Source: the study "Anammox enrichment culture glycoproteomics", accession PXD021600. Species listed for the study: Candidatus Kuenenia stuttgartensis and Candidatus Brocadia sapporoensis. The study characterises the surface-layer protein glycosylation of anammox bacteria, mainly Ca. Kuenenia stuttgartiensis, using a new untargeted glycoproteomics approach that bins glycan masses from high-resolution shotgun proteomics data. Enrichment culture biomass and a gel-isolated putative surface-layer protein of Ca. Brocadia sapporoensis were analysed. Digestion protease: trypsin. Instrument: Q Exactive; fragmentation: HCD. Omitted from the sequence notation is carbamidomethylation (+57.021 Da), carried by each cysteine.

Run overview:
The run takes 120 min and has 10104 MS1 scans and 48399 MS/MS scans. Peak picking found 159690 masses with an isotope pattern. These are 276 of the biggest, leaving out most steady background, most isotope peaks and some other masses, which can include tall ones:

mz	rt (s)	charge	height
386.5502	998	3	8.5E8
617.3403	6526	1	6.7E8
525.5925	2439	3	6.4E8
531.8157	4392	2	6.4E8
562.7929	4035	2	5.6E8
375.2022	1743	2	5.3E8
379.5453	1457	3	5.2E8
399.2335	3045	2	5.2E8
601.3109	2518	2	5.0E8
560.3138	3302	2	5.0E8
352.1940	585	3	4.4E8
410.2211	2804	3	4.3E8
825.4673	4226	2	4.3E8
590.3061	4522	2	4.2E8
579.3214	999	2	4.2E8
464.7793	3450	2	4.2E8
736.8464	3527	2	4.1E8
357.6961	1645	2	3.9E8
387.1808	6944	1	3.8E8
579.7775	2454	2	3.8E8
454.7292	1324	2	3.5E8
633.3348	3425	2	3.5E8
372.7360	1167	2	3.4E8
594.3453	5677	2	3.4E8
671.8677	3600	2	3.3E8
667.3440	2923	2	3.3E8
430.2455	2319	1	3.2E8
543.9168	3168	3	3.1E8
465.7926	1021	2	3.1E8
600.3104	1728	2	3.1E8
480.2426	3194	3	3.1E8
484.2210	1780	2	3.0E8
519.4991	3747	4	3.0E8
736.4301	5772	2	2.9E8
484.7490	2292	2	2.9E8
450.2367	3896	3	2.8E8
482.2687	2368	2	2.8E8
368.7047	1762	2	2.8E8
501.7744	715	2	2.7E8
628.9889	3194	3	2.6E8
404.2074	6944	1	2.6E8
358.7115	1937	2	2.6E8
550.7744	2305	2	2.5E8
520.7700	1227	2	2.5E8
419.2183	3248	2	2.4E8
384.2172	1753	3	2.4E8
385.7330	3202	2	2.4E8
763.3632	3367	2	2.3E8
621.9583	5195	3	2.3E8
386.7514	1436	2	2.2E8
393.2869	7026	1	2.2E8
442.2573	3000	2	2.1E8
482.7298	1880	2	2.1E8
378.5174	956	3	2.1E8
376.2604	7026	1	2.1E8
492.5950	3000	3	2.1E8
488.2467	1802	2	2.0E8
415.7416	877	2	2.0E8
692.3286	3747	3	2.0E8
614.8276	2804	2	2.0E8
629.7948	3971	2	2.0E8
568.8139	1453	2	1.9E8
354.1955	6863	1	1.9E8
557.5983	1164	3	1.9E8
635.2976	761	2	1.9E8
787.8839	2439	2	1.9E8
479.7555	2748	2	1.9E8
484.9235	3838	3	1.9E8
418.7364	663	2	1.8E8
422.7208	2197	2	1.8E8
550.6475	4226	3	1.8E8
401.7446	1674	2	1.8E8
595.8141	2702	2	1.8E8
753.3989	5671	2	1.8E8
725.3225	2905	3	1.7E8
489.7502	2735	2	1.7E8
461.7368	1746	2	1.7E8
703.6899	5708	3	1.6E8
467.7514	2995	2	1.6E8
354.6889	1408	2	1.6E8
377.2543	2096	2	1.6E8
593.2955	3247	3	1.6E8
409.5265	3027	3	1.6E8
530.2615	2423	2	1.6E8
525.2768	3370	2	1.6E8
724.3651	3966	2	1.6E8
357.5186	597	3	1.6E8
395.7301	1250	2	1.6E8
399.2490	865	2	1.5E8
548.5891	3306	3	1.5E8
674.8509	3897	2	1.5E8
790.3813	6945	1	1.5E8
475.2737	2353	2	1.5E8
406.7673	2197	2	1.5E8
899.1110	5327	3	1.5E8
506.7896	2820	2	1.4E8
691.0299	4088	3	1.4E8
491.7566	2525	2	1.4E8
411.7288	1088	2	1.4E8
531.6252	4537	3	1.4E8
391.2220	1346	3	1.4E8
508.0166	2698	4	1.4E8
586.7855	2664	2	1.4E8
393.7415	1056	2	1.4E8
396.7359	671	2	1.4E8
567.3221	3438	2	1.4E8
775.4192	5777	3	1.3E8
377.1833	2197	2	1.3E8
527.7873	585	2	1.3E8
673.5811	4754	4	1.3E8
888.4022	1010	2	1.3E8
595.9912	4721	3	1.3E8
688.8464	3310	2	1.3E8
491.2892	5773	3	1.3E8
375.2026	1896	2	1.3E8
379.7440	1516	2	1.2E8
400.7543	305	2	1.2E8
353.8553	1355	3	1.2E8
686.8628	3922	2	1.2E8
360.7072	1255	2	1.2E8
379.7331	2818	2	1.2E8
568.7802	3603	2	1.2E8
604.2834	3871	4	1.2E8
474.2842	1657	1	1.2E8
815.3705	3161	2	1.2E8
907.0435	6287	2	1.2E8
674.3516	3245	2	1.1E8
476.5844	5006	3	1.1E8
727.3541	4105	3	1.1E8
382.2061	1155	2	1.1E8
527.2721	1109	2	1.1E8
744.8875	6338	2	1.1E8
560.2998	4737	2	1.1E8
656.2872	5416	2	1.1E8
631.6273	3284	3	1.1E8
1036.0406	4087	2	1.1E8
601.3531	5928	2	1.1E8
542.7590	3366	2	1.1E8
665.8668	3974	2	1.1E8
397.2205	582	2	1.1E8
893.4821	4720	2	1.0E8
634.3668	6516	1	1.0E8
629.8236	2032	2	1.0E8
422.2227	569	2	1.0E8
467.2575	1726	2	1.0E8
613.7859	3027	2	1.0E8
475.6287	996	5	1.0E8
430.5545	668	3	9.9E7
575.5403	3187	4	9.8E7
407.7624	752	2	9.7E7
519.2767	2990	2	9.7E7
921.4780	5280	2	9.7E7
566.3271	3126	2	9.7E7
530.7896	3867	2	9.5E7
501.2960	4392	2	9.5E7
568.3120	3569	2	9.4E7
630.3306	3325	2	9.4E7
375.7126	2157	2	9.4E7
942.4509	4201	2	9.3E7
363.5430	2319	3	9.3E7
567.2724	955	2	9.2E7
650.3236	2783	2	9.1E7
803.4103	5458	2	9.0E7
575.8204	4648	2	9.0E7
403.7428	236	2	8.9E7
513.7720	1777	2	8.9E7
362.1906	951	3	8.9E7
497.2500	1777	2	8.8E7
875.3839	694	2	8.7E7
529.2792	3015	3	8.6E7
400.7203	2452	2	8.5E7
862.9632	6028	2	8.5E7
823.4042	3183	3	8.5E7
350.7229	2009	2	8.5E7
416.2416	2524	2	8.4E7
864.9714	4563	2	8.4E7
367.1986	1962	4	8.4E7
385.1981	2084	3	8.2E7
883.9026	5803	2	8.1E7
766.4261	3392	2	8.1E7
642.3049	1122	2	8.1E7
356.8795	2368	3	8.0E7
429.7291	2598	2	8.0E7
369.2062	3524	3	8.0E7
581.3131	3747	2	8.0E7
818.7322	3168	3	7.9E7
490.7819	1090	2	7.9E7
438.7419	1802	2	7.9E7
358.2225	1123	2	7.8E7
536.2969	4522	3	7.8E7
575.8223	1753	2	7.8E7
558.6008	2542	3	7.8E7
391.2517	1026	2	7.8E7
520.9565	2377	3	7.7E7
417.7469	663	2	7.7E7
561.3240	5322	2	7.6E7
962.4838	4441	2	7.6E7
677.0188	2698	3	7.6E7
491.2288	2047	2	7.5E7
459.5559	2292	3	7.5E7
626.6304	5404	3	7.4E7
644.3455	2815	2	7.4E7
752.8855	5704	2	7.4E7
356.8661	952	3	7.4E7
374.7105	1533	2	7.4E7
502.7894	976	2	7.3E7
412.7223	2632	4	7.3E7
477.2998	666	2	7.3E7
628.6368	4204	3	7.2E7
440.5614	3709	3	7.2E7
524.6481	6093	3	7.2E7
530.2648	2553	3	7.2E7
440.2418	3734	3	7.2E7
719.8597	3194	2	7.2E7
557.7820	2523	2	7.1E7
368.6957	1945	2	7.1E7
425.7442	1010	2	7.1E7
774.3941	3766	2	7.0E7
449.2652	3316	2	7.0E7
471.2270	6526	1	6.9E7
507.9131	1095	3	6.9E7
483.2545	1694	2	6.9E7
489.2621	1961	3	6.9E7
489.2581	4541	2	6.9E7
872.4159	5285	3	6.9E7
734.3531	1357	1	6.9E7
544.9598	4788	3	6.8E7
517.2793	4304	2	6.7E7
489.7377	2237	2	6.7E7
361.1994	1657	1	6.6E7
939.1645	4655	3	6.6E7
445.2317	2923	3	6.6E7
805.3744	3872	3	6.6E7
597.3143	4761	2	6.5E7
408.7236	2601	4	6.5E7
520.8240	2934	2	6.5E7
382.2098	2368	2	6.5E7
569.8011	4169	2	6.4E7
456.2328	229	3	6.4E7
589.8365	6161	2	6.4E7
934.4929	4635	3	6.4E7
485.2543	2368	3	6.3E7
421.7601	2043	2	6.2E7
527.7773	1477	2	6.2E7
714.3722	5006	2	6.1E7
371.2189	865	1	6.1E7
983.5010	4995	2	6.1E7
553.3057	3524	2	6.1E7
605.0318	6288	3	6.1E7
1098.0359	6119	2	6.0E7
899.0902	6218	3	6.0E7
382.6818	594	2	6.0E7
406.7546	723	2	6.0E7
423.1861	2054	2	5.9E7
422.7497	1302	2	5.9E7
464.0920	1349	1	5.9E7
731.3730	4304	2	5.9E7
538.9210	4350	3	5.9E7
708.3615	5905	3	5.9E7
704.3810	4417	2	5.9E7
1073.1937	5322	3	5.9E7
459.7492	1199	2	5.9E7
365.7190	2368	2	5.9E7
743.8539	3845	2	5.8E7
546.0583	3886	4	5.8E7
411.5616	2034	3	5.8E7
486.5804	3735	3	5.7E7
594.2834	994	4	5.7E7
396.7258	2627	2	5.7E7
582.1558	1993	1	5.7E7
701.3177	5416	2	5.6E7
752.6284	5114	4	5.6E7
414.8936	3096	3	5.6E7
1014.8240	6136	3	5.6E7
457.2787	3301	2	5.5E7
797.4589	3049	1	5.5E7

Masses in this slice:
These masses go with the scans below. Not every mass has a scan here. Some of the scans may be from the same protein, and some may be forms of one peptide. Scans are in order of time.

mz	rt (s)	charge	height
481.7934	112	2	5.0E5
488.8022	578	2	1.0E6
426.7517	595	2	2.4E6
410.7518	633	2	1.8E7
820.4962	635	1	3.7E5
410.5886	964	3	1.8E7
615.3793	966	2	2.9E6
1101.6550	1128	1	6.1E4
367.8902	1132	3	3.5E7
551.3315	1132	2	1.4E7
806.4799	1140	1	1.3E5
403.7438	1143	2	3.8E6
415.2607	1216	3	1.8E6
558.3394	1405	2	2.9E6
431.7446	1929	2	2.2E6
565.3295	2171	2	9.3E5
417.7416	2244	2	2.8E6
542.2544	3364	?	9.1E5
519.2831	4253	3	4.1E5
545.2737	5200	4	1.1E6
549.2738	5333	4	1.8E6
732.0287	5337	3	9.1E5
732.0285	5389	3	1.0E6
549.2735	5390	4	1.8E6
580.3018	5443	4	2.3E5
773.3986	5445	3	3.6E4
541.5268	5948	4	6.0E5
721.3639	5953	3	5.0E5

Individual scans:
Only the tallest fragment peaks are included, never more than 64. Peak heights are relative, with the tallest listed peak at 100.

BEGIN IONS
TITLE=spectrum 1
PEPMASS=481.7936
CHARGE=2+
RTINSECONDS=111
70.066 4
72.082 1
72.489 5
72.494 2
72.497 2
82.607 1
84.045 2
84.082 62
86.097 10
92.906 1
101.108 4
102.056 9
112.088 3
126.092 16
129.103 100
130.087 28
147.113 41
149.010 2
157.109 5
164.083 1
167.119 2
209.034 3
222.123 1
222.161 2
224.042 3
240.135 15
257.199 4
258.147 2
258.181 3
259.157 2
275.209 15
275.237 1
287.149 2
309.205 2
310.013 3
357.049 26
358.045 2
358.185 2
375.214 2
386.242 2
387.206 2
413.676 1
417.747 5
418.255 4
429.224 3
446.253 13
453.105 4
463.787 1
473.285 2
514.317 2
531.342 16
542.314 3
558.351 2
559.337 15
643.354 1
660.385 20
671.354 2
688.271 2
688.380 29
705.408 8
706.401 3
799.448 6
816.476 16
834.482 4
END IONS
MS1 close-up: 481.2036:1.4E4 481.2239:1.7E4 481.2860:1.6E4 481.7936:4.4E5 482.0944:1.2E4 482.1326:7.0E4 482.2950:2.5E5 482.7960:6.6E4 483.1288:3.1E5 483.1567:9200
Marked peaks: 147.113 y1; 275.209 y2; 375.214 b3; 446.253 b4; 559.337 b5; 688.380 b6; 816.476 b7; 129.103 y1-H2O; 130.087 y1-NH3; 257.199 y2-H2O; 258.181 y2-NH3; 386.242 y3-H2O; 287.149 b2-NH3; 358.185 b3-NH3; 429.224 b4-NH3; 542.314 b5-NH3; 671.354 b6-NH3; 799.448 b7-NH3; 418.255 a4; 531.342 a5; 660.385 a6; 473.285 parent-NH3++; 84.045 immonium E-H2O; 84.082 immonium K-NH3; 86.097 immonium L/I; 101.108 immonium K; 102.056 immonium E; 112.088 immonium R-NH3
Interpretation: RFAAIEKK (prob. 0.90)
From: Hydroxylamine oxidoreductase (hao, Q1PX48, Kuenenia stuttgartiensis)

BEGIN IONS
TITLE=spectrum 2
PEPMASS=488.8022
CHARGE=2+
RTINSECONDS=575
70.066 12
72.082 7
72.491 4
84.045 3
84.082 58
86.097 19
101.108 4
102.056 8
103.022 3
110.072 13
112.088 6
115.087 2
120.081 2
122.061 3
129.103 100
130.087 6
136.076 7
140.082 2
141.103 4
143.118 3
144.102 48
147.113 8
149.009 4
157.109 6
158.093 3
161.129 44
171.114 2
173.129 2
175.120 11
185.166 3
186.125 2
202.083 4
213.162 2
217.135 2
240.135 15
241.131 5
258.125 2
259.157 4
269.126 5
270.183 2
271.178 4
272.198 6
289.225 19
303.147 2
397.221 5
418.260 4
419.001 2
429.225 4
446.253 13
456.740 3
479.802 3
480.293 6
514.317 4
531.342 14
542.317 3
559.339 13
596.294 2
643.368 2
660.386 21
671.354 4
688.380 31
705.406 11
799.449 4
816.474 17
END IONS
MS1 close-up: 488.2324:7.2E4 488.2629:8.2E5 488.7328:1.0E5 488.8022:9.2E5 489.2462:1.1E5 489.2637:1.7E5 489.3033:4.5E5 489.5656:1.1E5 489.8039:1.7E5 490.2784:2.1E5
Compared with scan 1, this peptide measures about 14.02 Da heavier. Shared peaks include that scan's b4, b5, b6 and y1. Shifted by that mass: scan 1's y2 to 289.225.
Marked peaks: 147.113 y1; 289.225 y2; 446.253 b4; 559.339 b5; 688.380 b6; 129.103 y1-H2O; 130.087 y1-NH3; 272.198 y2-NH3; 429.225 b4-NH3; 671.354 b6-NH3; 418.260 a4; 531.342 a5; 660.386 a6; 479.802 parent-H2O++; 480.293 parent-NH3++; 84.045 immonium E-H2O; 84.082 immonium K-NH3; 86.097 immonium L/I; 101.108 immonium K; 102.056 immonium E; 112.088 immonium R-NH3; 120.081 immonium F
Interpretation: RFAAIEK[Methyl]K (prob. 0.55); RFAAIEKK[Methyl] (prob. 0.35)
The peaks do not settle the modification site.
From: Hydroxylamine oxidoreductase (hao, Q1PX48, Kuenenia stuttgartiensis)

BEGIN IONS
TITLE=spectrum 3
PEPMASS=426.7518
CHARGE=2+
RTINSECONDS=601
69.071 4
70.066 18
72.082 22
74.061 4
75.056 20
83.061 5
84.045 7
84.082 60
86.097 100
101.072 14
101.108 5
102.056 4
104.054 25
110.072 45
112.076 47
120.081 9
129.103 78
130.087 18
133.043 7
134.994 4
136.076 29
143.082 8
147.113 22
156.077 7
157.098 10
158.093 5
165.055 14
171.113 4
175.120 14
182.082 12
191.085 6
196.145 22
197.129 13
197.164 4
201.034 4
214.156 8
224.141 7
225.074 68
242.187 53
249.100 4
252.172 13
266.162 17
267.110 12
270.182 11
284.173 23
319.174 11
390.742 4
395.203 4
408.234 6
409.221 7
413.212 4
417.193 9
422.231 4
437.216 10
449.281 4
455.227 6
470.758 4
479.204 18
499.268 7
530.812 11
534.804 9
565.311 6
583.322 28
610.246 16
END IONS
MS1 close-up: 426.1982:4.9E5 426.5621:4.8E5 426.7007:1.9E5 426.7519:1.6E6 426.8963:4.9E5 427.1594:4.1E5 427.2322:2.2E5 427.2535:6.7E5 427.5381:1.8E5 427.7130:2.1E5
Marked peaks: 147.113 y1; 284.173 y2; 413.212 y3; 583.322 y5; 270.182 b2; 130.087 y1-NH3; 266.162 y2-H2O; 395.203 y3-H2O; 565.311 y5-H2O; 252.172 b2-H2O; 129.103 a1; 242.187 a2; 437.216 int. GLEH; 84.045 immonium E-H2O; 84.082 immonium K-NH3; 86.097 immonium L/I; 101.108 immonium K; 102.056 immonium E; 110.072 immonium H
Interpretation: K[Formyl]IGLEHK (prob. 0.45); [Formyl]-KIGLEHK (prob. 0.40)
The peaks do not settle the modification site.
From: Hydroxylamine oxidoreductase (hao, Q1PX48, Kuenenia stuttgartiensis)

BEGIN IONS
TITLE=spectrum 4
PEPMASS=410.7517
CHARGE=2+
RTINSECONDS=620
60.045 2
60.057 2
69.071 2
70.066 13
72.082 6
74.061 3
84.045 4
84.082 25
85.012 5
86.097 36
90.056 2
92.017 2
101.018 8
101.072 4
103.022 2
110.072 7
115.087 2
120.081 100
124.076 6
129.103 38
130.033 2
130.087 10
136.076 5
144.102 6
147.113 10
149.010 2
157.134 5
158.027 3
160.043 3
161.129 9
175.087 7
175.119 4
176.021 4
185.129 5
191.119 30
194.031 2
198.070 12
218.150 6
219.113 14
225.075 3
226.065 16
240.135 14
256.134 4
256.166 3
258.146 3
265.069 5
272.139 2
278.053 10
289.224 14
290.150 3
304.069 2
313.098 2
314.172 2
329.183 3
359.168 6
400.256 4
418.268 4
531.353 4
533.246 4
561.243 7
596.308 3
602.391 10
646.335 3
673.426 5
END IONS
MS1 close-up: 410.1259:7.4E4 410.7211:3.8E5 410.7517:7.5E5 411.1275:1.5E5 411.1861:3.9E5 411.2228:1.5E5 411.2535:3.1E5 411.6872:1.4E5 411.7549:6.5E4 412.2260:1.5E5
Marked peaks: 147.113 y1; 289.224 y2; 418.268 y3; 531.353 y4; 602.391 y5; 673.426 y6; 219.113 b2; 290.150 b3; 129.103 y1-H2O; 130.087 y1-NH3; 400.256 y3-H2O; 272.139 b3-H2O; 329.183 b6-NH3++; 191.119 a2; 157.134 int. AI-CO; 185.129 int. AI; 256.166 int. AAI; 314.172 int. AIE; 84.045 immonium E-H2O; 84.082 immonium K-NH3; 86.097 immonium L/I; 120.081 immonium F
Interpretation: FAAIEK[Methyl]K (prob. 0.90)
From: Hydroxylamine oxidoreductase (hao, Q1PX48, Kuenenia stuttgartiensis)

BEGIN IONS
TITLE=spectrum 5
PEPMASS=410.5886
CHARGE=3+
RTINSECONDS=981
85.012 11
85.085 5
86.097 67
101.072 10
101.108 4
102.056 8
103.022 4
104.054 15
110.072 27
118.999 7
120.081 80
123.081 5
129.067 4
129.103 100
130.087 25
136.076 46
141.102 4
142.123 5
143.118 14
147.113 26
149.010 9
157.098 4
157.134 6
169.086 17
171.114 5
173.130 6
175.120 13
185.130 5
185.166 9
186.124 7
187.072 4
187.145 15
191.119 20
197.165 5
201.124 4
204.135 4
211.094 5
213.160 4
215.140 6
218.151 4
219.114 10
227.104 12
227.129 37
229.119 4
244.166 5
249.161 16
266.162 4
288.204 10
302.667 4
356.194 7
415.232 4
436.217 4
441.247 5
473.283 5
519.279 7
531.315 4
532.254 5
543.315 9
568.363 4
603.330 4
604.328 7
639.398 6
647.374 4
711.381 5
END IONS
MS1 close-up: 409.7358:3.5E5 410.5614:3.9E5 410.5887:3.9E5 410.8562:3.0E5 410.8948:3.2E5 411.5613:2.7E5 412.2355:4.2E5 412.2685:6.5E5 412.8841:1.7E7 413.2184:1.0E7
Marked peaks: 147.113 y1; 218.151 y2; 519.279 y5; 647.374 y6; 129.103 y1-H2O; 130.087 y1-NH3; 201.124 y2-NH3; 101.108 a1; 86.097 immonium L/I; 102.056 immonium E
Interpretation: KLVEIKTEAAK (prob. 0.90)
From: Hydroxylamine oxidoreductase (hao, Q1PX48, Kuenenia stuttgartiensis)

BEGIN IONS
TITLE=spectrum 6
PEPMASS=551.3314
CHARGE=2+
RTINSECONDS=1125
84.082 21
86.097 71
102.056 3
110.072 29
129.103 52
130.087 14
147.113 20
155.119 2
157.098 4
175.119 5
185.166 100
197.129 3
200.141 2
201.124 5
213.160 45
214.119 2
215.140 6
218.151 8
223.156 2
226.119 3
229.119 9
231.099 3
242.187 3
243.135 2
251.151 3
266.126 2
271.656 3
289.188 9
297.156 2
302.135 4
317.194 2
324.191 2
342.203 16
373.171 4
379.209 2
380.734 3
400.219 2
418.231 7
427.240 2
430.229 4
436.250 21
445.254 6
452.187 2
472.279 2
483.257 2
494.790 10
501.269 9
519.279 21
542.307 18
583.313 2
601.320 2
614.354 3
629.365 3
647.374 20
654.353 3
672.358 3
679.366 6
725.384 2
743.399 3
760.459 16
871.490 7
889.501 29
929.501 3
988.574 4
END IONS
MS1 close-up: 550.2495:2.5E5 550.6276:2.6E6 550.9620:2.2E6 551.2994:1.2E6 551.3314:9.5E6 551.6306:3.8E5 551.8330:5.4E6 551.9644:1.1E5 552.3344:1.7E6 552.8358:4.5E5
Against scan 5, the neutral mass is about 128.10 Da lighter. Shared peaks include that scan's y1, y2, y5 and y6.
Marked peaks: 147.113 y1; 218.151 y2; 289.188 y3; 418.231 y4; 519.279 y5; 647.374 y6; 324.191 y6++; 760.459 y7; 380.734 y7++; 889.501 y8; 445.254 y8++; 988.574 y9; 494.790 y9++; 213.160 b2; 342.203 b3; 129.103 y1-H2O; 130.087 y1-NH3; 200.141 y2-H2O; 201.124 y2-NH3; 400.219 y4-H2O; 501.269 y5-H2O; 629.365 y6-H2O; 871.490 y8-H2O; 436.250 y8-H2O++; 185.166 a2; 215.140 int. EI-CO; 229.119 int. VE; 231.099 int. TE; 242.187 int. IK; 243.135 int. EI; 302.135 int. TEA; 373.171 int. TEAA; 430.229 int. KTEA; 472.279 int. EIKT; 84.082 immonium K-NH3; 86.097 immonium L/I; 102.056 immonium E
Interpretation: LVEIKTEAAK (prob. 0.99)
From: Hydroxylamine oxidoreductase (hao, Q1PX48, Kuenenia stuttgartiensis)

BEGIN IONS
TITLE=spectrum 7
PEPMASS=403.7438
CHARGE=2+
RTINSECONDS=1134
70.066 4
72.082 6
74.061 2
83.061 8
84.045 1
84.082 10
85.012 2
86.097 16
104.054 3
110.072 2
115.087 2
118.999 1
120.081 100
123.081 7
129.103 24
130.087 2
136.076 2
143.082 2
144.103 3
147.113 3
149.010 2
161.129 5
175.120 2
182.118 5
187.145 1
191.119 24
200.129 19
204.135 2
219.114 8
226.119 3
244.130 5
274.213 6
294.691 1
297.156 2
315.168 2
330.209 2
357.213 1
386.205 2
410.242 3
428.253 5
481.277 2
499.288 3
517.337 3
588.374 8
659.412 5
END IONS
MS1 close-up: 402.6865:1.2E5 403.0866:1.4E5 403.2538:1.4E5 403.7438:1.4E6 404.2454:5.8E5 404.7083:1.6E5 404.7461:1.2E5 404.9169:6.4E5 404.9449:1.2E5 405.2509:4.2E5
Relative to scan 4, the neutral mass is about 14.02 Da lighter. The peaks in common include scan 4's b2 and y1. Shifted by that mass: that scan's y4 to 517.337, y5 to 588.374, y6 to 659.412.
Marked peaks: 147.113 y1; 517.337 y4; 588.374 y5; 294.691 y5++; 659.412 y6; 330.209 y6++; 219.114 b2; 129.103 y1-H2O; 130.087 y1-NH3; 191.119 a2; 115.087 int. AA-CO; 143.082 int. AA; 84.045 immonium E-H2O; 84.082 immonium K-NH3; 86.097 immonium L/I; 120.081 immonium F
Interpretation: FAAIEKK (prob. 0.85)
From: Hydroxylamine oxidoreductase (hao, Q1PX48, Kuenenia stuttgartiensis)

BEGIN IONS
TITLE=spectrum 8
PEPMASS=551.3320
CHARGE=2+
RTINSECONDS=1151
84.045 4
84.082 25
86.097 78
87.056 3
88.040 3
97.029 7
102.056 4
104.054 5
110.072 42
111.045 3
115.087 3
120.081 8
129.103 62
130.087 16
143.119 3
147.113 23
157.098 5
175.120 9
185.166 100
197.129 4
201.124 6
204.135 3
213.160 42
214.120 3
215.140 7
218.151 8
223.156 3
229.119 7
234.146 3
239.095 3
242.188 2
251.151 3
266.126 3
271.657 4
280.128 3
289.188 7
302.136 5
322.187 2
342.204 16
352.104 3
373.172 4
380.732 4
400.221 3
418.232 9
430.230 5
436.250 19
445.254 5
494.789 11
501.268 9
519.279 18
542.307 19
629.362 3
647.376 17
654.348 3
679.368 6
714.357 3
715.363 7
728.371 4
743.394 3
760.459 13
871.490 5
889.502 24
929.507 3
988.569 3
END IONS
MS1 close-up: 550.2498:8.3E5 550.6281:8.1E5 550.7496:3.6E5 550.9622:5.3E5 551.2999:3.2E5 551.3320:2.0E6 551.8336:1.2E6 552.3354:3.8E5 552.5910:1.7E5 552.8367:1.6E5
Same precursor as scan 6 and at about the same time. Recurring here: that scan's y5, y6, y7, y7++, y8, y8++, y9 and y9++.
Marked peaks: 147.113 y1; 218.151 y2; 289.188 y3; 418.232 y4; 519.279 y5; 647.376 y6; 760.459 y7; 380.732 y7++; 889.502 y8; 445.254 y8++; 988.569 y9; 494.789 y9++; 213.160 b2; 342.204 b3; 129.103 y1-H2O; 130.087 y1-NH3; 201.124 y2-NH3; 400.221 y4-H2O; 501.268 y5-H2O; 629.362 y6-H2O; 871.490 y8-H2O; 436.250 y8-H2O++; 185.166 a2; 229.119 int. VE; 242.188 int. IK; 302.136 int. TEA; 373.172 int. TEAA; 430.230 int. KTEA; 84.045 immonium E-H2O; 84.082 immonium K-NH3; 86.097 immonium L/I; 102.056 immonium E
Interpretation: LVEIKTEAAK (prob. 0.99)
From: Hydroxylamine oxidoreductase (hao, Q1PX48, Kuenenia stuttgartiensis)

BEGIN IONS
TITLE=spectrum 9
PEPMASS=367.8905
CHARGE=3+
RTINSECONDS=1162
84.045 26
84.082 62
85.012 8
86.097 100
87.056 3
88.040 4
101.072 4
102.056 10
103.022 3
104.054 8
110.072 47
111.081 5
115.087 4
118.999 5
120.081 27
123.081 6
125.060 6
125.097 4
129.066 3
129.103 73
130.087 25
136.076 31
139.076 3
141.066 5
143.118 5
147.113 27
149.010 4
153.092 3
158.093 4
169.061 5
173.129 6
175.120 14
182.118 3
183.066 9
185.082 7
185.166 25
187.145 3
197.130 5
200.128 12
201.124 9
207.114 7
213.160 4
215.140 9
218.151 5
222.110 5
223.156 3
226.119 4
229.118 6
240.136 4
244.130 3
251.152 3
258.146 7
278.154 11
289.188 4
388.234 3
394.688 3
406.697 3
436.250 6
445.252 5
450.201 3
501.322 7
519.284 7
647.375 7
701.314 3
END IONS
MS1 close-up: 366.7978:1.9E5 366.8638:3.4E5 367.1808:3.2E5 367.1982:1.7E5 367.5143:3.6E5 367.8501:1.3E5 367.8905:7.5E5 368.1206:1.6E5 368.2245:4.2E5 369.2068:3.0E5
The same neutral mass as scan 8, in a different charge state and at about the same time. Shared peaks include scan 8's b2, y1, y2, y3, y5, y6 and y8++.
Marked peaks: 147.113 y1; 218.151 y2; 289.188 y3; 519.284 y5; 647.375 y6; 445.252 y8++; 213.160 b2; 129.103 y1-H2O; 130.087 y1-NH3; 201.124 y2-NH3; 436.250 y8-H2O++; 185.166 a2; 84.045 immonium E-H2O; 84.082 immonium K-NH3; 86.097 immonium L/I; 102.056 immonium E
Interpretation: LVEIKTEAAK (prob. 0.99)
From: Hydroxylamine oxidoreductase (hao, Q1PX48, Kuenenia stuttgartiensis)

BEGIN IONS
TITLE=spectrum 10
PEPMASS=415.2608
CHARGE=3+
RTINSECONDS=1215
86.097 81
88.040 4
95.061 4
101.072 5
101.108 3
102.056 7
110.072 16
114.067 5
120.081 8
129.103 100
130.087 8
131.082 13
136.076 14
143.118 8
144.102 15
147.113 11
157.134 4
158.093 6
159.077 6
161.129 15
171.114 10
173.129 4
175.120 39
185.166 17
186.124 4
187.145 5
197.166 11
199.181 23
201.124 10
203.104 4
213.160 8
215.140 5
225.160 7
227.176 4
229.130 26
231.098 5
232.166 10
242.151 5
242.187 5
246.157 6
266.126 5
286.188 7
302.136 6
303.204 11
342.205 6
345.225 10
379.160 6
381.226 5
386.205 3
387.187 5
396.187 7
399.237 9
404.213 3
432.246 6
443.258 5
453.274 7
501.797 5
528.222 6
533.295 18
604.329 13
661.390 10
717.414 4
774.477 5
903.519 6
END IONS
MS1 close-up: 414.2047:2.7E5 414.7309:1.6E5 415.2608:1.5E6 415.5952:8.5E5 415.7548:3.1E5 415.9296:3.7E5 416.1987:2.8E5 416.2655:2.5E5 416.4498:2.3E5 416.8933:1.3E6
Marked peaks: -
Interpretation: unidentified

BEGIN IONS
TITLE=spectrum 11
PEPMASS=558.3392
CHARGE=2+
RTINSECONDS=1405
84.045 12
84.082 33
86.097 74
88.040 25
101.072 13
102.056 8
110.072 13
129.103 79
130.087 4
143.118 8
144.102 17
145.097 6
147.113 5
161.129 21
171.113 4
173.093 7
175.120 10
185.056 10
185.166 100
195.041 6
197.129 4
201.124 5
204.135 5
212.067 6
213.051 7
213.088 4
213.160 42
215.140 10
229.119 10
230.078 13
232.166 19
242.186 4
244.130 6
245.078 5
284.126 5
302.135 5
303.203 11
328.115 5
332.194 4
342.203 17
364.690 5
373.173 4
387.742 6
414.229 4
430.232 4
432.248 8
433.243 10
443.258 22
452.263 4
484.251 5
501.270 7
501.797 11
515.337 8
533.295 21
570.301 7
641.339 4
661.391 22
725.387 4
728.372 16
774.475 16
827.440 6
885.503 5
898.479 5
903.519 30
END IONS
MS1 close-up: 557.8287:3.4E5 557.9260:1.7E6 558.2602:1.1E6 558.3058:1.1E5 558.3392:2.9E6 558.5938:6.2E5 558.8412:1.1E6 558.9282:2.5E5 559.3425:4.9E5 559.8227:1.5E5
Marked peaks: -
Interpretation: no peptide assigned

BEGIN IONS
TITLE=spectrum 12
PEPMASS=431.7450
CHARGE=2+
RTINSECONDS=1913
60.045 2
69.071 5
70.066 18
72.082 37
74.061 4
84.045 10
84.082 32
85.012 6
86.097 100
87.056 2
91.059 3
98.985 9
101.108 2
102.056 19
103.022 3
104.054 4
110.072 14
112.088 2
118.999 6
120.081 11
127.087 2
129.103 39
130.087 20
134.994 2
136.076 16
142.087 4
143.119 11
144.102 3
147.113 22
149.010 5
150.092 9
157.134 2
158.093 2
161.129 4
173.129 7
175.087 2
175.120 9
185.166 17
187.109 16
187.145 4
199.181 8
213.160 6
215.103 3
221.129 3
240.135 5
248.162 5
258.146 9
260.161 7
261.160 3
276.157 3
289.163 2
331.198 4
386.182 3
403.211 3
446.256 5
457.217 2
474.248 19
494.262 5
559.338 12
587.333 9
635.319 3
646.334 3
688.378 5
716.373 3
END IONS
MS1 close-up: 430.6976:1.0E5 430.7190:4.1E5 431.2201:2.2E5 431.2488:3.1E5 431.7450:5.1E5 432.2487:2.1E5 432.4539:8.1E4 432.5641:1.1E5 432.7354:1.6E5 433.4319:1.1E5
Marked peaks: 147.113 y1; 276.157 y2; 403.211 b3; 474.248 b4; 587.333 b5; 716.373 b6; 129.103 y1-H2O; 130.087 y1-NH3; 258.146 y2-H2O; 386.182 b3-NH3; 457.217 b4-NH3; 446.256 a4; 559.338 a5; 688.378 a6; 84.045 immonium E-H2O; 84.082 immonium K-NH3; 86.097 immonium L/I; 101.108 immonium K; 102.056 immonium E; 112.088 immonium R-NH3; 120.081 immonium F
Interpretation: [Formyl]-RFAAIEK (prob. 0.80)
From: Hydroxylamine oxidoreductase (hao, Q1PX48, Kuenenia stuttgartiensis), if the peptide is right

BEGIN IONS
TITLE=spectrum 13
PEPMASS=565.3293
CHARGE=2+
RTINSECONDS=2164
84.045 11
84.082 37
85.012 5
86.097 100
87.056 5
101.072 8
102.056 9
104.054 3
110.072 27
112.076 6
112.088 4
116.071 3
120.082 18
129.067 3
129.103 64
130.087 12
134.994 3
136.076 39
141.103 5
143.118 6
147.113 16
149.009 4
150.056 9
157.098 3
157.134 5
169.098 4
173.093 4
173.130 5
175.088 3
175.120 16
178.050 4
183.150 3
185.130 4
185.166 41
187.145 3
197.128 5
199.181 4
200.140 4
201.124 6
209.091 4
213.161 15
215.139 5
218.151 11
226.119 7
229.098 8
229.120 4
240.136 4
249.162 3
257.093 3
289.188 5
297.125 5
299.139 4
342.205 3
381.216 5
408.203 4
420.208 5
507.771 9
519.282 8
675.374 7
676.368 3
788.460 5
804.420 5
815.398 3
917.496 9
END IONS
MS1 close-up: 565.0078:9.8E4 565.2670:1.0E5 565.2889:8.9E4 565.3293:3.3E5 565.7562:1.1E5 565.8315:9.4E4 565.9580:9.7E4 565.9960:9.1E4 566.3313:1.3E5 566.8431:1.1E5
Against scan 9, the neutral mass is about 27.99 Da heavier. Recurring here: scan 9's b2, y1, y2, y3 and y5. Moved by the same mass: that scan's y6 to 675.374.
Marked peaks: 147.113 y1; 218.151 y2; 289.188 y3; 519.282 y5; 675.374 y6; 788.460 y7; 917.496 y8; 213.161 b2; 342.205 b3; 129.103 y1-H2O; 130.087 y1-NH3; 200.140 y2-H2O; 201.124 y2-NH3; 185.166 a2; 84.045 immonium E-H2O; 84.082 immonium K-NH3; 86.097 immonium L/I; 102.056 immonium E
Interpretation: LVEIK[Formyl]TEAAK (prob. 0.85)
From: Hydroxylamine oxidoreductase (hao, Q1PX48, Kuenenia stuttgartiensis)

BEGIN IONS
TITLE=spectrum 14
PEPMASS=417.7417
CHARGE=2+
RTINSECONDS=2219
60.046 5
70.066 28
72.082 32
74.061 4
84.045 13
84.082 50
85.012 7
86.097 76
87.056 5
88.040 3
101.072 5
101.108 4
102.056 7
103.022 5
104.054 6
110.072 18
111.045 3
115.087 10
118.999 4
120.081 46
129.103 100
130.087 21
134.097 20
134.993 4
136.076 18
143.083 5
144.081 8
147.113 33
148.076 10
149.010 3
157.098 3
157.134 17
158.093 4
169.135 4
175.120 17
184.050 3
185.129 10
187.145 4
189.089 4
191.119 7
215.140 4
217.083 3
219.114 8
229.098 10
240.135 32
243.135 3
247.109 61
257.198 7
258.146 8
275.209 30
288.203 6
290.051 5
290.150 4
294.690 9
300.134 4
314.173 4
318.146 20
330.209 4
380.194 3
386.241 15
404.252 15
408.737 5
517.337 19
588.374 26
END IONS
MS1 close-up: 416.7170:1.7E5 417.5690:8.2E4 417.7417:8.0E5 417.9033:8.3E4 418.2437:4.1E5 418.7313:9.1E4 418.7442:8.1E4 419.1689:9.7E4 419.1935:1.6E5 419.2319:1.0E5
Compared with scan 7, this peptide measures about 28.00 Da heavier. Shared peaks include that scan's y1, y4, y5, y5++ and y6++. Shifted by that mass: that scan's b2 to 247.109.
Marked peaks: 147.113 y1; 275.209 y2; 404.252 y3; 517.337 y4; 588.374 y5; 294.690 y5++; 330.209 y6++; 247.109 b2; 318.146 b3; 129.103 y1-H2O; 130.087 y1-NH3; 257.198 y2-H2O; 386.241 y3-H2O; 229.098 b2-H2O; 300.134 b3-H2O; 148.076 a1; 219.114 a2; 290.150 a3; 408.737 parent-H2O++; 115.087 int. AA-CO; 143.083 int. AA; 157.134 int. AI-CO; 185.129 int. AI; 215.140 int. IE-CO; 240.135 int. EK-H2O; 243.135 int. IE; 258.146 int. EK; 314.173 int. AIE; 84.045 immonium E-H2O; 84.082 immonium K-NH3; 86.097 immonium L/I; 101.108 immonium K; 102.056 immonium E; 120.081 immonium F
Interpretation: [Formyl]-FAAIEKK (prob. 0.85)
From: Hydroxylamine oxidoreductase (hao, Q1PX48, Kuenenia stuttgartiensis)

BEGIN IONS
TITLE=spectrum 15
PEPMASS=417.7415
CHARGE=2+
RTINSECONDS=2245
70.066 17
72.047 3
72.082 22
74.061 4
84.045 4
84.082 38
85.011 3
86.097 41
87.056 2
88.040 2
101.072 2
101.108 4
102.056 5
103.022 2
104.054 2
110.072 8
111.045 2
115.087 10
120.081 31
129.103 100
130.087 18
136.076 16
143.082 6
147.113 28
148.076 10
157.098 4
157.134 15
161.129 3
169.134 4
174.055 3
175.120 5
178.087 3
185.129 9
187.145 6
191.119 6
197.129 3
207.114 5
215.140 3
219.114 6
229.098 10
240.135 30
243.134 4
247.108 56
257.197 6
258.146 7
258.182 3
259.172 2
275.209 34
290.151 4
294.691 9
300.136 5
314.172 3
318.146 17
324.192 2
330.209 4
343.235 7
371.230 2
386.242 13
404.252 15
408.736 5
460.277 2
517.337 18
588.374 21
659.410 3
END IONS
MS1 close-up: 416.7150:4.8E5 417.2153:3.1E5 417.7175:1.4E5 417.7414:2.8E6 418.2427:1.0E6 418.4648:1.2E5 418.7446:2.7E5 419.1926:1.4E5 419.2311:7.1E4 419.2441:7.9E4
Same precursor as scan 14 and at about the same time. The peaks in common include that scan's b3, y1, y2, y3, y4, y5, y5++ and y6++.
Marked peaks: 147.113 y1; 275.209 y2; 404.252 y3; 517.337 y4; 259.172 y4++; 588.374 y5; 294.691 y5++; 659.410 y6; 330.209 y6++; 247.108 b2; 318.146 b3; 129.103 y1-H2O; 130.087 y1-NH3; 257.197 y2-H2O; 258.182 y2-NH3; 386.242 y3-H2O; 229.098 b2-H2O; 300.136 b3-H2O; 148.076 a1; 219.114 a2; 290.151 a3; 408.736 parent-H2O++; 115.087 int. AA-CO; 143.082 int. AA; 157.134 int. AI-CO; 185.129 int. AI; 215.140 int. IE-CO; 240.135 int. EK-H2O; 243.134 int. IE; 258.146 int. EK; 314.172 int. AIE; 371.230 int. IEK; 84.045 immonium E-H2O; 84.082 immonium K-NH3; 86.097 immonium L/I; 101.108 immonium K; 102.056 immonium E; 120.081 immonium F
Interpretation: [Formyl]-FAAIEKK (prob. 0.90)
From: Hydroxylamine oxidoreductase (hao, Q1PX48, Kuenenia stuttgartiensis)

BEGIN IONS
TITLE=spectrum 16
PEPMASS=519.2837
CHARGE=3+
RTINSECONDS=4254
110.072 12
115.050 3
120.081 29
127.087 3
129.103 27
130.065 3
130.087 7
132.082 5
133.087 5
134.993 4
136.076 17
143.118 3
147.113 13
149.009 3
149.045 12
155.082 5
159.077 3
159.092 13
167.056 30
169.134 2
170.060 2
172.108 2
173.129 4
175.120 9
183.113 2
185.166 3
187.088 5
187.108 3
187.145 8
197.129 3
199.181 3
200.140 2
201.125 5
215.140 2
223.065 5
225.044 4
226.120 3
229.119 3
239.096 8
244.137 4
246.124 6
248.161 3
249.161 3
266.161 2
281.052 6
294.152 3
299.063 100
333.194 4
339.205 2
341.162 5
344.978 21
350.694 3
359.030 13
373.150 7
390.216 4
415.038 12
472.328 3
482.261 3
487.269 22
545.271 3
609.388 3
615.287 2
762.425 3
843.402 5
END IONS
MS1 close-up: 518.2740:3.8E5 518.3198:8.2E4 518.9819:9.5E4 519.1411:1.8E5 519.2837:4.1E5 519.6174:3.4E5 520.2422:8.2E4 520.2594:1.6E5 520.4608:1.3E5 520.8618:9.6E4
Marked peaks: 147.113 y1; 333.194 y2; 390.216 y3; 487.269 y4; 244.137 y4++; 266.161 b2; 615.287 b5; 843.402 b7; 129.103 y1-H2O; 130.087 y1-NH3; 341.162 int. PGW; 110.072 immonium H; 136.076 immonium Y; 159.092 immonium W
Interpretation: KHGEYLDLLPGWK (prob. 0.99)
From: Hydroxylamine oxidoreductase (hao, Q1PX48, Kuenenia stuttgartiensis)

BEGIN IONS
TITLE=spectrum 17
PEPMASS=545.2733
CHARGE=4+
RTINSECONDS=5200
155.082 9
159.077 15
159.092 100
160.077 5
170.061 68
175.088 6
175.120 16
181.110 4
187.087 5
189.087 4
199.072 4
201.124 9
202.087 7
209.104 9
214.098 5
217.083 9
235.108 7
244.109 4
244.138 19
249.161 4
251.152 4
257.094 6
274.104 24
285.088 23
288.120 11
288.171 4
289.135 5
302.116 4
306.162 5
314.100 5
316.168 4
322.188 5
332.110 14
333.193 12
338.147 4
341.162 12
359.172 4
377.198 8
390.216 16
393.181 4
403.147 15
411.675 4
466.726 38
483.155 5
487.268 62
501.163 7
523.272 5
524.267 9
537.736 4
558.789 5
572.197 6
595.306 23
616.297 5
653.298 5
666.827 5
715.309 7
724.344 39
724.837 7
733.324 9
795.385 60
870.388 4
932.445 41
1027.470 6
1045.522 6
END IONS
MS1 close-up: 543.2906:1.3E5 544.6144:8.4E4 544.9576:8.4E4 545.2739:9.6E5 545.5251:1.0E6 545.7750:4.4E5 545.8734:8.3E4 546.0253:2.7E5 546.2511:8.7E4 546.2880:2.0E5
Marked peaks: 333.193 y2; 390.216 y3; 487.268 y4; 244.138 y4++; 159.077 b2; 274.104 b3; 537.736 b9++; 733.324 b12++; 316.168 y2-NH3; 870.388 b7-H2O; 341.162 int. PGW; 159.092 immonium W
Interpretation: SADFW[Oxidation]KHGEYLDLLPGWK (prob. 0.35)
From: Hydroxylamine oxidoreductase (hao, Q1PX48, Kuenenia stuttgartiensis), if the peptide is right

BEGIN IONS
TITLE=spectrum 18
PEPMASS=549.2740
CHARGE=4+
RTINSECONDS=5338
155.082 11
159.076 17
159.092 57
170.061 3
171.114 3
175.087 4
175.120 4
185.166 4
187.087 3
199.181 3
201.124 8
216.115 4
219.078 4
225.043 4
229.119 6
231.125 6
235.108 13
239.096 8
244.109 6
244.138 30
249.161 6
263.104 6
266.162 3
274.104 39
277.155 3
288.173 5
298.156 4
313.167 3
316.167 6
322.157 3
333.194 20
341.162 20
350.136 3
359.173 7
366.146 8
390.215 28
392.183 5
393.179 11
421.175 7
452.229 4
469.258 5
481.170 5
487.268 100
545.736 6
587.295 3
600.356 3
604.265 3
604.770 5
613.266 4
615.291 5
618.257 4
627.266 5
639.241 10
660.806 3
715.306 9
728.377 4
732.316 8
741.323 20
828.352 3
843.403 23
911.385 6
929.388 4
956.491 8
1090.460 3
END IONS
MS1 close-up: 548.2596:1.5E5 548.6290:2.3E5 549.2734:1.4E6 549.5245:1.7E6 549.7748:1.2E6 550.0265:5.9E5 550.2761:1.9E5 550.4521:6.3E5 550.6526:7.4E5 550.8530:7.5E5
Against scan 16, this peptide measures about 638.24 Da heavier. Recurring here: scan 16's y2, y3, y4 and y4++.
Marked peaks: 333.194 y2; 390.215 y3; 487.268 y4; 244.138 y4++; 600.356 y5; 159.076 b2; 274.104 b3; 421.175 b4; 639.241 b5; 1090.460 b9; 545.736 b9++; 627.266 b10++; 741.323 b12++; 316.167 y2-NH3; 469.258 y4-H2O; 618.257 b10-H2O++; 732.316 b12-H2O++; 393.179 a4; 155.082 int. PG; 201.124 int. LD-CO; 216.115 int. GW-CO; 229.119 int. LD; 235.108 int. DF-CO; 244.109 int. GW; 249.161 int. YL-CO; 263.104 int. DF; 266.162 int. KH; 277.155 int. YL; 341.162 int. PGW; 350.136 int. GEY; 366.146 int. FW[Dioxidation]; 392.183 int. YLD; 452.229 int. KHGE; 159.092 immonium W
Interpretation: SADFW[Dioxidation]KHGEYLDLLPGWK (prob. 0.85)
From: Hydroxylamine oxidoreductase (hao, Q1PX48, Kuenenia stuttgartiensis)

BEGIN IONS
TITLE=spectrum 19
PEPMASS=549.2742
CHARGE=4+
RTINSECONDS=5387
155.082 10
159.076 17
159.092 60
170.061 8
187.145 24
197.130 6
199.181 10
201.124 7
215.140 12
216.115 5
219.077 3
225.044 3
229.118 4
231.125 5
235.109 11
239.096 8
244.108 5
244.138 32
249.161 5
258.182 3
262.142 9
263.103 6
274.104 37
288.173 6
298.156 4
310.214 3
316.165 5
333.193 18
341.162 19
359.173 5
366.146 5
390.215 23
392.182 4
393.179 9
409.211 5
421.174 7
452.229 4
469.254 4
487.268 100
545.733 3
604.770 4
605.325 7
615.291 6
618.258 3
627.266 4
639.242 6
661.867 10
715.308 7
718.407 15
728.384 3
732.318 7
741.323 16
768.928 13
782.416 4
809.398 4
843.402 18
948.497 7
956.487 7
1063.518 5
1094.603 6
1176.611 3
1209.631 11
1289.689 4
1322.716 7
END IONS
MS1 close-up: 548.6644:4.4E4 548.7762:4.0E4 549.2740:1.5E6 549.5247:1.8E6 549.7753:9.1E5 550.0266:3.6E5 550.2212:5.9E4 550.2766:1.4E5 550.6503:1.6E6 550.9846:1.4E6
Same precursor as scan 18. The peaks in common include that scan's b5, b9++, b10++, b12++, y2, y3, y4 and y4++.
Marked peaks: 333.193 y2; 390.215 y3; 487.268 y4; 244.138 y4++; 159.076 b2; 274.104 b3; 421.174 b4; 639.242 b5; 545.733 b9++; 627.266 b10++; 741.323 b12++; 316.165 y2-NH3; 469.254 y4-H2O; 618.258 b10-H2O++; 732.318 b12-H2O++; 393.179 a4; 155.082 int. PG; 201.124 int. LD-CO; 216.115 int. GW-CO; 229.118 int. LD; 235.109 int. DF-CO; 244.108 int. GW; 263.103 int. DF; 341.162 int. PGW; 366.146 int. FW[Dioxidation]; 392.182 int. YLD; 452.229 int. KHGE; 159.092 immonium W
Interpretation: SADFW[Dioxidation]KHGEYLDLLPGWK (prob. 0.90)
From: Hydroxylamine oxidoreductase (hao, Q1PX48, Kuenenia stuttgartiensis)

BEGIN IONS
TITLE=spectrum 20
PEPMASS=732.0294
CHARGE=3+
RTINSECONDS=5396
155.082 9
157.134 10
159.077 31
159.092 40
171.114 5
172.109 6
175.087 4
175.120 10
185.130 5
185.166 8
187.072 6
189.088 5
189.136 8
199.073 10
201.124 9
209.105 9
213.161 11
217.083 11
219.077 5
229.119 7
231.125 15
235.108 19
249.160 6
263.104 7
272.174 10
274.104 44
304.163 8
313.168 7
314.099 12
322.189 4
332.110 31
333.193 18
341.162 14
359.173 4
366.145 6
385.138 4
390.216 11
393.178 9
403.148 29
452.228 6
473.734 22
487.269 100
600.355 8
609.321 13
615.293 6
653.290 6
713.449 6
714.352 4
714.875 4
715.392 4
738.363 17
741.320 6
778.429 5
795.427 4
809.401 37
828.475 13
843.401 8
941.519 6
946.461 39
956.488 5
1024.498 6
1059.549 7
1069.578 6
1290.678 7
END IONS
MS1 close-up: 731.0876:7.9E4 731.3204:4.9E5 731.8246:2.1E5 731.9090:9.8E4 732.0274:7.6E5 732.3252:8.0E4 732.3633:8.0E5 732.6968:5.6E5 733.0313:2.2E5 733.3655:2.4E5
The same neutral mass as scan 18, in a different charge state. Shared peaks include scan 18's b2, b3, b12++, y2, y3, y4 and y5.
Marked peaks: 333.193 y2; 390.216 y3; 487.269 y4; 600.355 y5; 828.475 y7; 1290.678 y11; 778.429 y13++; 159.077 b2; 274.104 b3; 741.320 b12++; 1024.498 b17++; 341.162 int. PGW; 452.228 int. KHGE; 159.092 immonium W
Interpretation: SADFW[Dioxidation]KHGEYLDLLPGWK (prob. 0.85)
From: Hydroxylamine oxidoreductase (hao, Q1PX48, Kuenenia stuttgartiensis)

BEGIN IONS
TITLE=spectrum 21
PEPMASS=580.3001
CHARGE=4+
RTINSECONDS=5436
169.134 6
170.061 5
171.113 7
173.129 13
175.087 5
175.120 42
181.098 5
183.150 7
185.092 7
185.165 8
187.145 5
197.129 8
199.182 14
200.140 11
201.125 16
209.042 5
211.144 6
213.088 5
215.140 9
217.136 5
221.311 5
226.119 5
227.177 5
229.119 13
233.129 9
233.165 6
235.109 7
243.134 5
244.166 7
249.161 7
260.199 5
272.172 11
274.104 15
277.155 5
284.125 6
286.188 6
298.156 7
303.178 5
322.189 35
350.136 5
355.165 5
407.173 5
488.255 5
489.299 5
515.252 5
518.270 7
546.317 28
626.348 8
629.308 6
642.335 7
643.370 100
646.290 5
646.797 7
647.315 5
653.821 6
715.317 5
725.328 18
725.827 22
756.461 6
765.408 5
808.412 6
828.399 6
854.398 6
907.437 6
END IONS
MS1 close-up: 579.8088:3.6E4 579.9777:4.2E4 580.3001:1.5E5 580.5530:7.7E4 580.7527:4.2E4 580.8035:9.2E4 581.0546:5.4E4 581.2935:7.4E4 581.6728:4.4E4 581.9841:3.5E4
Marked peaks: 175.120 y1; 489.299 y3; 546.317 y4; 643.370 y5; 322.189 y5++; 756.461 y6; 274.104 b3; 725.328 b12++; 286.188 y2-NH3; 626.348 y5-NH3; 854.398 b7-H2O; 183.150 int. LP-CO; 199.182 int. LL-CO; 201.125 int. LD-CO; 211.144 int. LP; 227.177 int. LL; 229.119 int. LD; 249.161 int. YL-CO; 277.155 int. YL; 350.136 int. GEY; 725.827 b12++ isotope
Interpretation: SADFWKHGEYLDLLPGWKR (prob. 0.90)
From: Hydroxylamine oxidoreductase (hao, Q1PX48, Kuenenia stuttgartiensis)

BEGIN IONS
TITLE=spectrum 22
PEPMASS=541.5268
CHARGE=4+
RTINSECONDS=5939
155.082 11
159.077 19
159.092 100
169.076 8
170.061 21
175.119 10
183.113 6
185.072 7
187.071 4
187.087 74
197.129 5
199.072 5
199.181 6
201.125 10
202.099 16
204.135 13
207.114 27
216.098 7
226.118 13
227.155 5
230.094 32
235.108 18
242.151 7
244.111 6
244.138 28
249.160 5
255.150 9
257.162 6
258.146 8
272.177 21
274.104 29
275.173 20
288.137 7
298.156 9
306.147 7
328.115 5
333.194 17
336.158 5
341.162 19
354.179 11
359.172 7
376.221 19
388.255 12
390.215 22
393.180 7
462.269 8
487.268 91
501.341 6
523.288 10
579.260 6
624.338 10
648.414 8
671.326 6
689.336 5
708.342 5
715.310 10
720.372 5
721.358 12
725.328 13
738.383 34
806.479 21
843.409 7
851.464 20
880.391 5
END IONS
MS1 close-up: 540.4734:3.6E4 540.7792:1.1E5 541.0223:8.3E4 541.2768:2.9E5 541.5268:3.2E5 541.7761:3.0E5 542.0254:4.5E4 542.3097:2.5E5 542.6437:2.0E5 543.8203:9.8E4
Marked peaks: 333.194 y2; 390.215 y3; 487.268 y4; 244.138 y4++; 159.077 b2; 274.104 b3; 725.328 b12++; 462.269 y8-H2O++; 359.172 b6-H2O++; 341.162 int. PGW; 159.092 immonium W
Interpretation: SADFWKHGEYLDLLPGWK picked at isotope +1 (prob. 0.90)
From: Hydroxylamine oxidoreductase (hao, Q1PX48, Kuenenia stuttgartiensis)

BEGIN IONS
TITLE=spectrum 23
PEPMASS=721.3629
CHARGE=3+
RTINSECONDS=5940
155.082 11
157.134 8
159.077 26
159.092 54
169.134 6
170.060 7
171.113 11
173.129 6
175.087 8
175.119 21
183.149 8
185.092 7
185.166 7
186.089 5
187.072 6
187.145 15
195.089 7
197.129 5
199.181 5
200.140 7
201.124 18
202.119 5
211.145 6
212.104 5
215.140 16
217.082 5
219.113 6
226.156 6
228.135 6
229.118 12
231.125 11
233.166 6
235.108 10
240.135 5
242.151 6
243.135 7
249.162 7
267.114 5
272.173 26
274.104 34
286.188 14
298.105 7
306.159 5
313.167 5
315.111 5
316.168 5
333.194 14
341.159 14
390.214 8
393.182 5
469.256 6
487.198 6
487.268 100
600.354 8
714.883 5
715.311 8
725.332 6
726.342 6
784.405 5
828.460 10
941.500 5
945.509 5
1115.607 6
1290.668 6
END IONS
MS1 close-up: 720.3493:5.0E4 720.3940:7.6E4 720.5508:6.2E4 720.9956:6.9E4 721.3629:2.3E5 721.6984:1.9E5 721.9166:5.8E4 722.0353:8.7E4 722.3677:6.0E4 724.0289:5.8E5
Relative to scan 20, this peptide measures about 32.00 Da lighter. Recurring here: scan 20's b2, b3, y2, y3, y4, y5, y7 and y11. Shifted by that mass, divided by the ion's charge: scan 20's b12++ to 725.332.
Marked peaks: 333.194 y2; 390.214 y3; 487.268 y4; 600.354 y5; 828.460 y7; 1290.668 y11; 159.077 b2; 274.104 b3; 725.332 b12++; 316.168 y2-NH3; 469.256 y4-H2O; 341.159 int. PGW; 487.198 int. HGEY; 159.092 immonium W
Interpretation: SADFWKHGEYLDLLPGWK (prob. 0.98)
From: Hydroxylamine oxidoreductase (hao, Q1PX48, Kuenenia stuttgartiensis)

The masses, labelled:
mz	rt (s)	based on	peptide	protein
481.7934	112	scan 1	RFAAIEKK	hao
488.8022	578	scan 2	RFAAIEK[Methyl]K (site uncertain)	hao
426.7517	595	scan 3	K[Formyl]IGLEHK (site uncertain)	hao
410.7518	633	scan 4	FAAIEK[Methyl]K	hao
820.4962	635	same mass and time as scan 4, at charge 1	FAAIEK[Methyl]K	hao
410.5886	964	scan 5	KLVEIKTEAAK	hao
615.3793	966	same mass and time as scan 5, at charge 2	KLVEIKTEAAK	hao
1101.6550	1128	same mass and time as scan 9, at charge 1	LVEIKTEAAK	hao
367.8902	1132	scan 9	LVEIKTEAAK	hao
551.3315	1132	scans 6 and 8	LVEIKTEAAK	hao
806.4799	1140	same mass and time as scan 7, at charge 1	FAAIEKK	hao
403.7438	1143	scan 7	FAAIEKK	hao
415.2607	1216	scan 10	unknown	-
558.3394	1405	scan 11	unknown	-
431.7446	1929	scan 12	[Formyl]-RFAAIEK (uncertain)	hao, if the peptide is right
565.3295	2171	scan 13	LVEIK[Formyl]TEAAK	hao
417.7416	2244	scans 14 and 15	[Formyl]-FAAIEKK	hao
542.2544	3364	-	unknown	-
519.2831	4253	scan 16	KHGEYLDLLPGWK	hao
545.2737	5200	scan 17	SADFW[Oxidation]KHGEYLDLLPGWK (only a guess)	hao, if the peptide is right
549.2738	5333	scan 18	SADFW[Dioxidation]KHGEYLDLLPGWK	hao
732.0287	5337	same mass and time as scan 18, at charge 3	SADFW[Dioxidation]KHGEYLDLLPGWK	hao
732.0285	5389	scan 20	SADFW[Dioxidation]KHGEYLDLLPGWK	hao
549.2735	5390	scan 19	SADFW[Dioxidation]KHGEYLDLLPGWK	hao
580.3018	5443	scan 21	SADFWKHGEYLDLLPGWKR	hao
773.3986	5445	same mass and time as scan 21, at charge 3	SADFWKHGEYLDLLPGWKR	hao
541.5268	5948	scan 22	SADFWKHGEYLDLLPGWK picked at isotope +1	hao
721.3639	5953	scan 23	SADFWKHGEYLDLLPGWK	hao

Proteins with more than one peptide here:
- Scans 1, 2, 3, 4, 5, 6, 7, 8, 9, 13, 14, 15, 16, 18, 19, 20, 21, 22 and 23: 8 peptides of Hydroxylamine oxidoreductase (hao, Q1PX48, Kuenenia stuttgartiensis). These scans cover residues 462-472 and 475-507 of its 536 residues. Scans 12 and 17 may belong here too.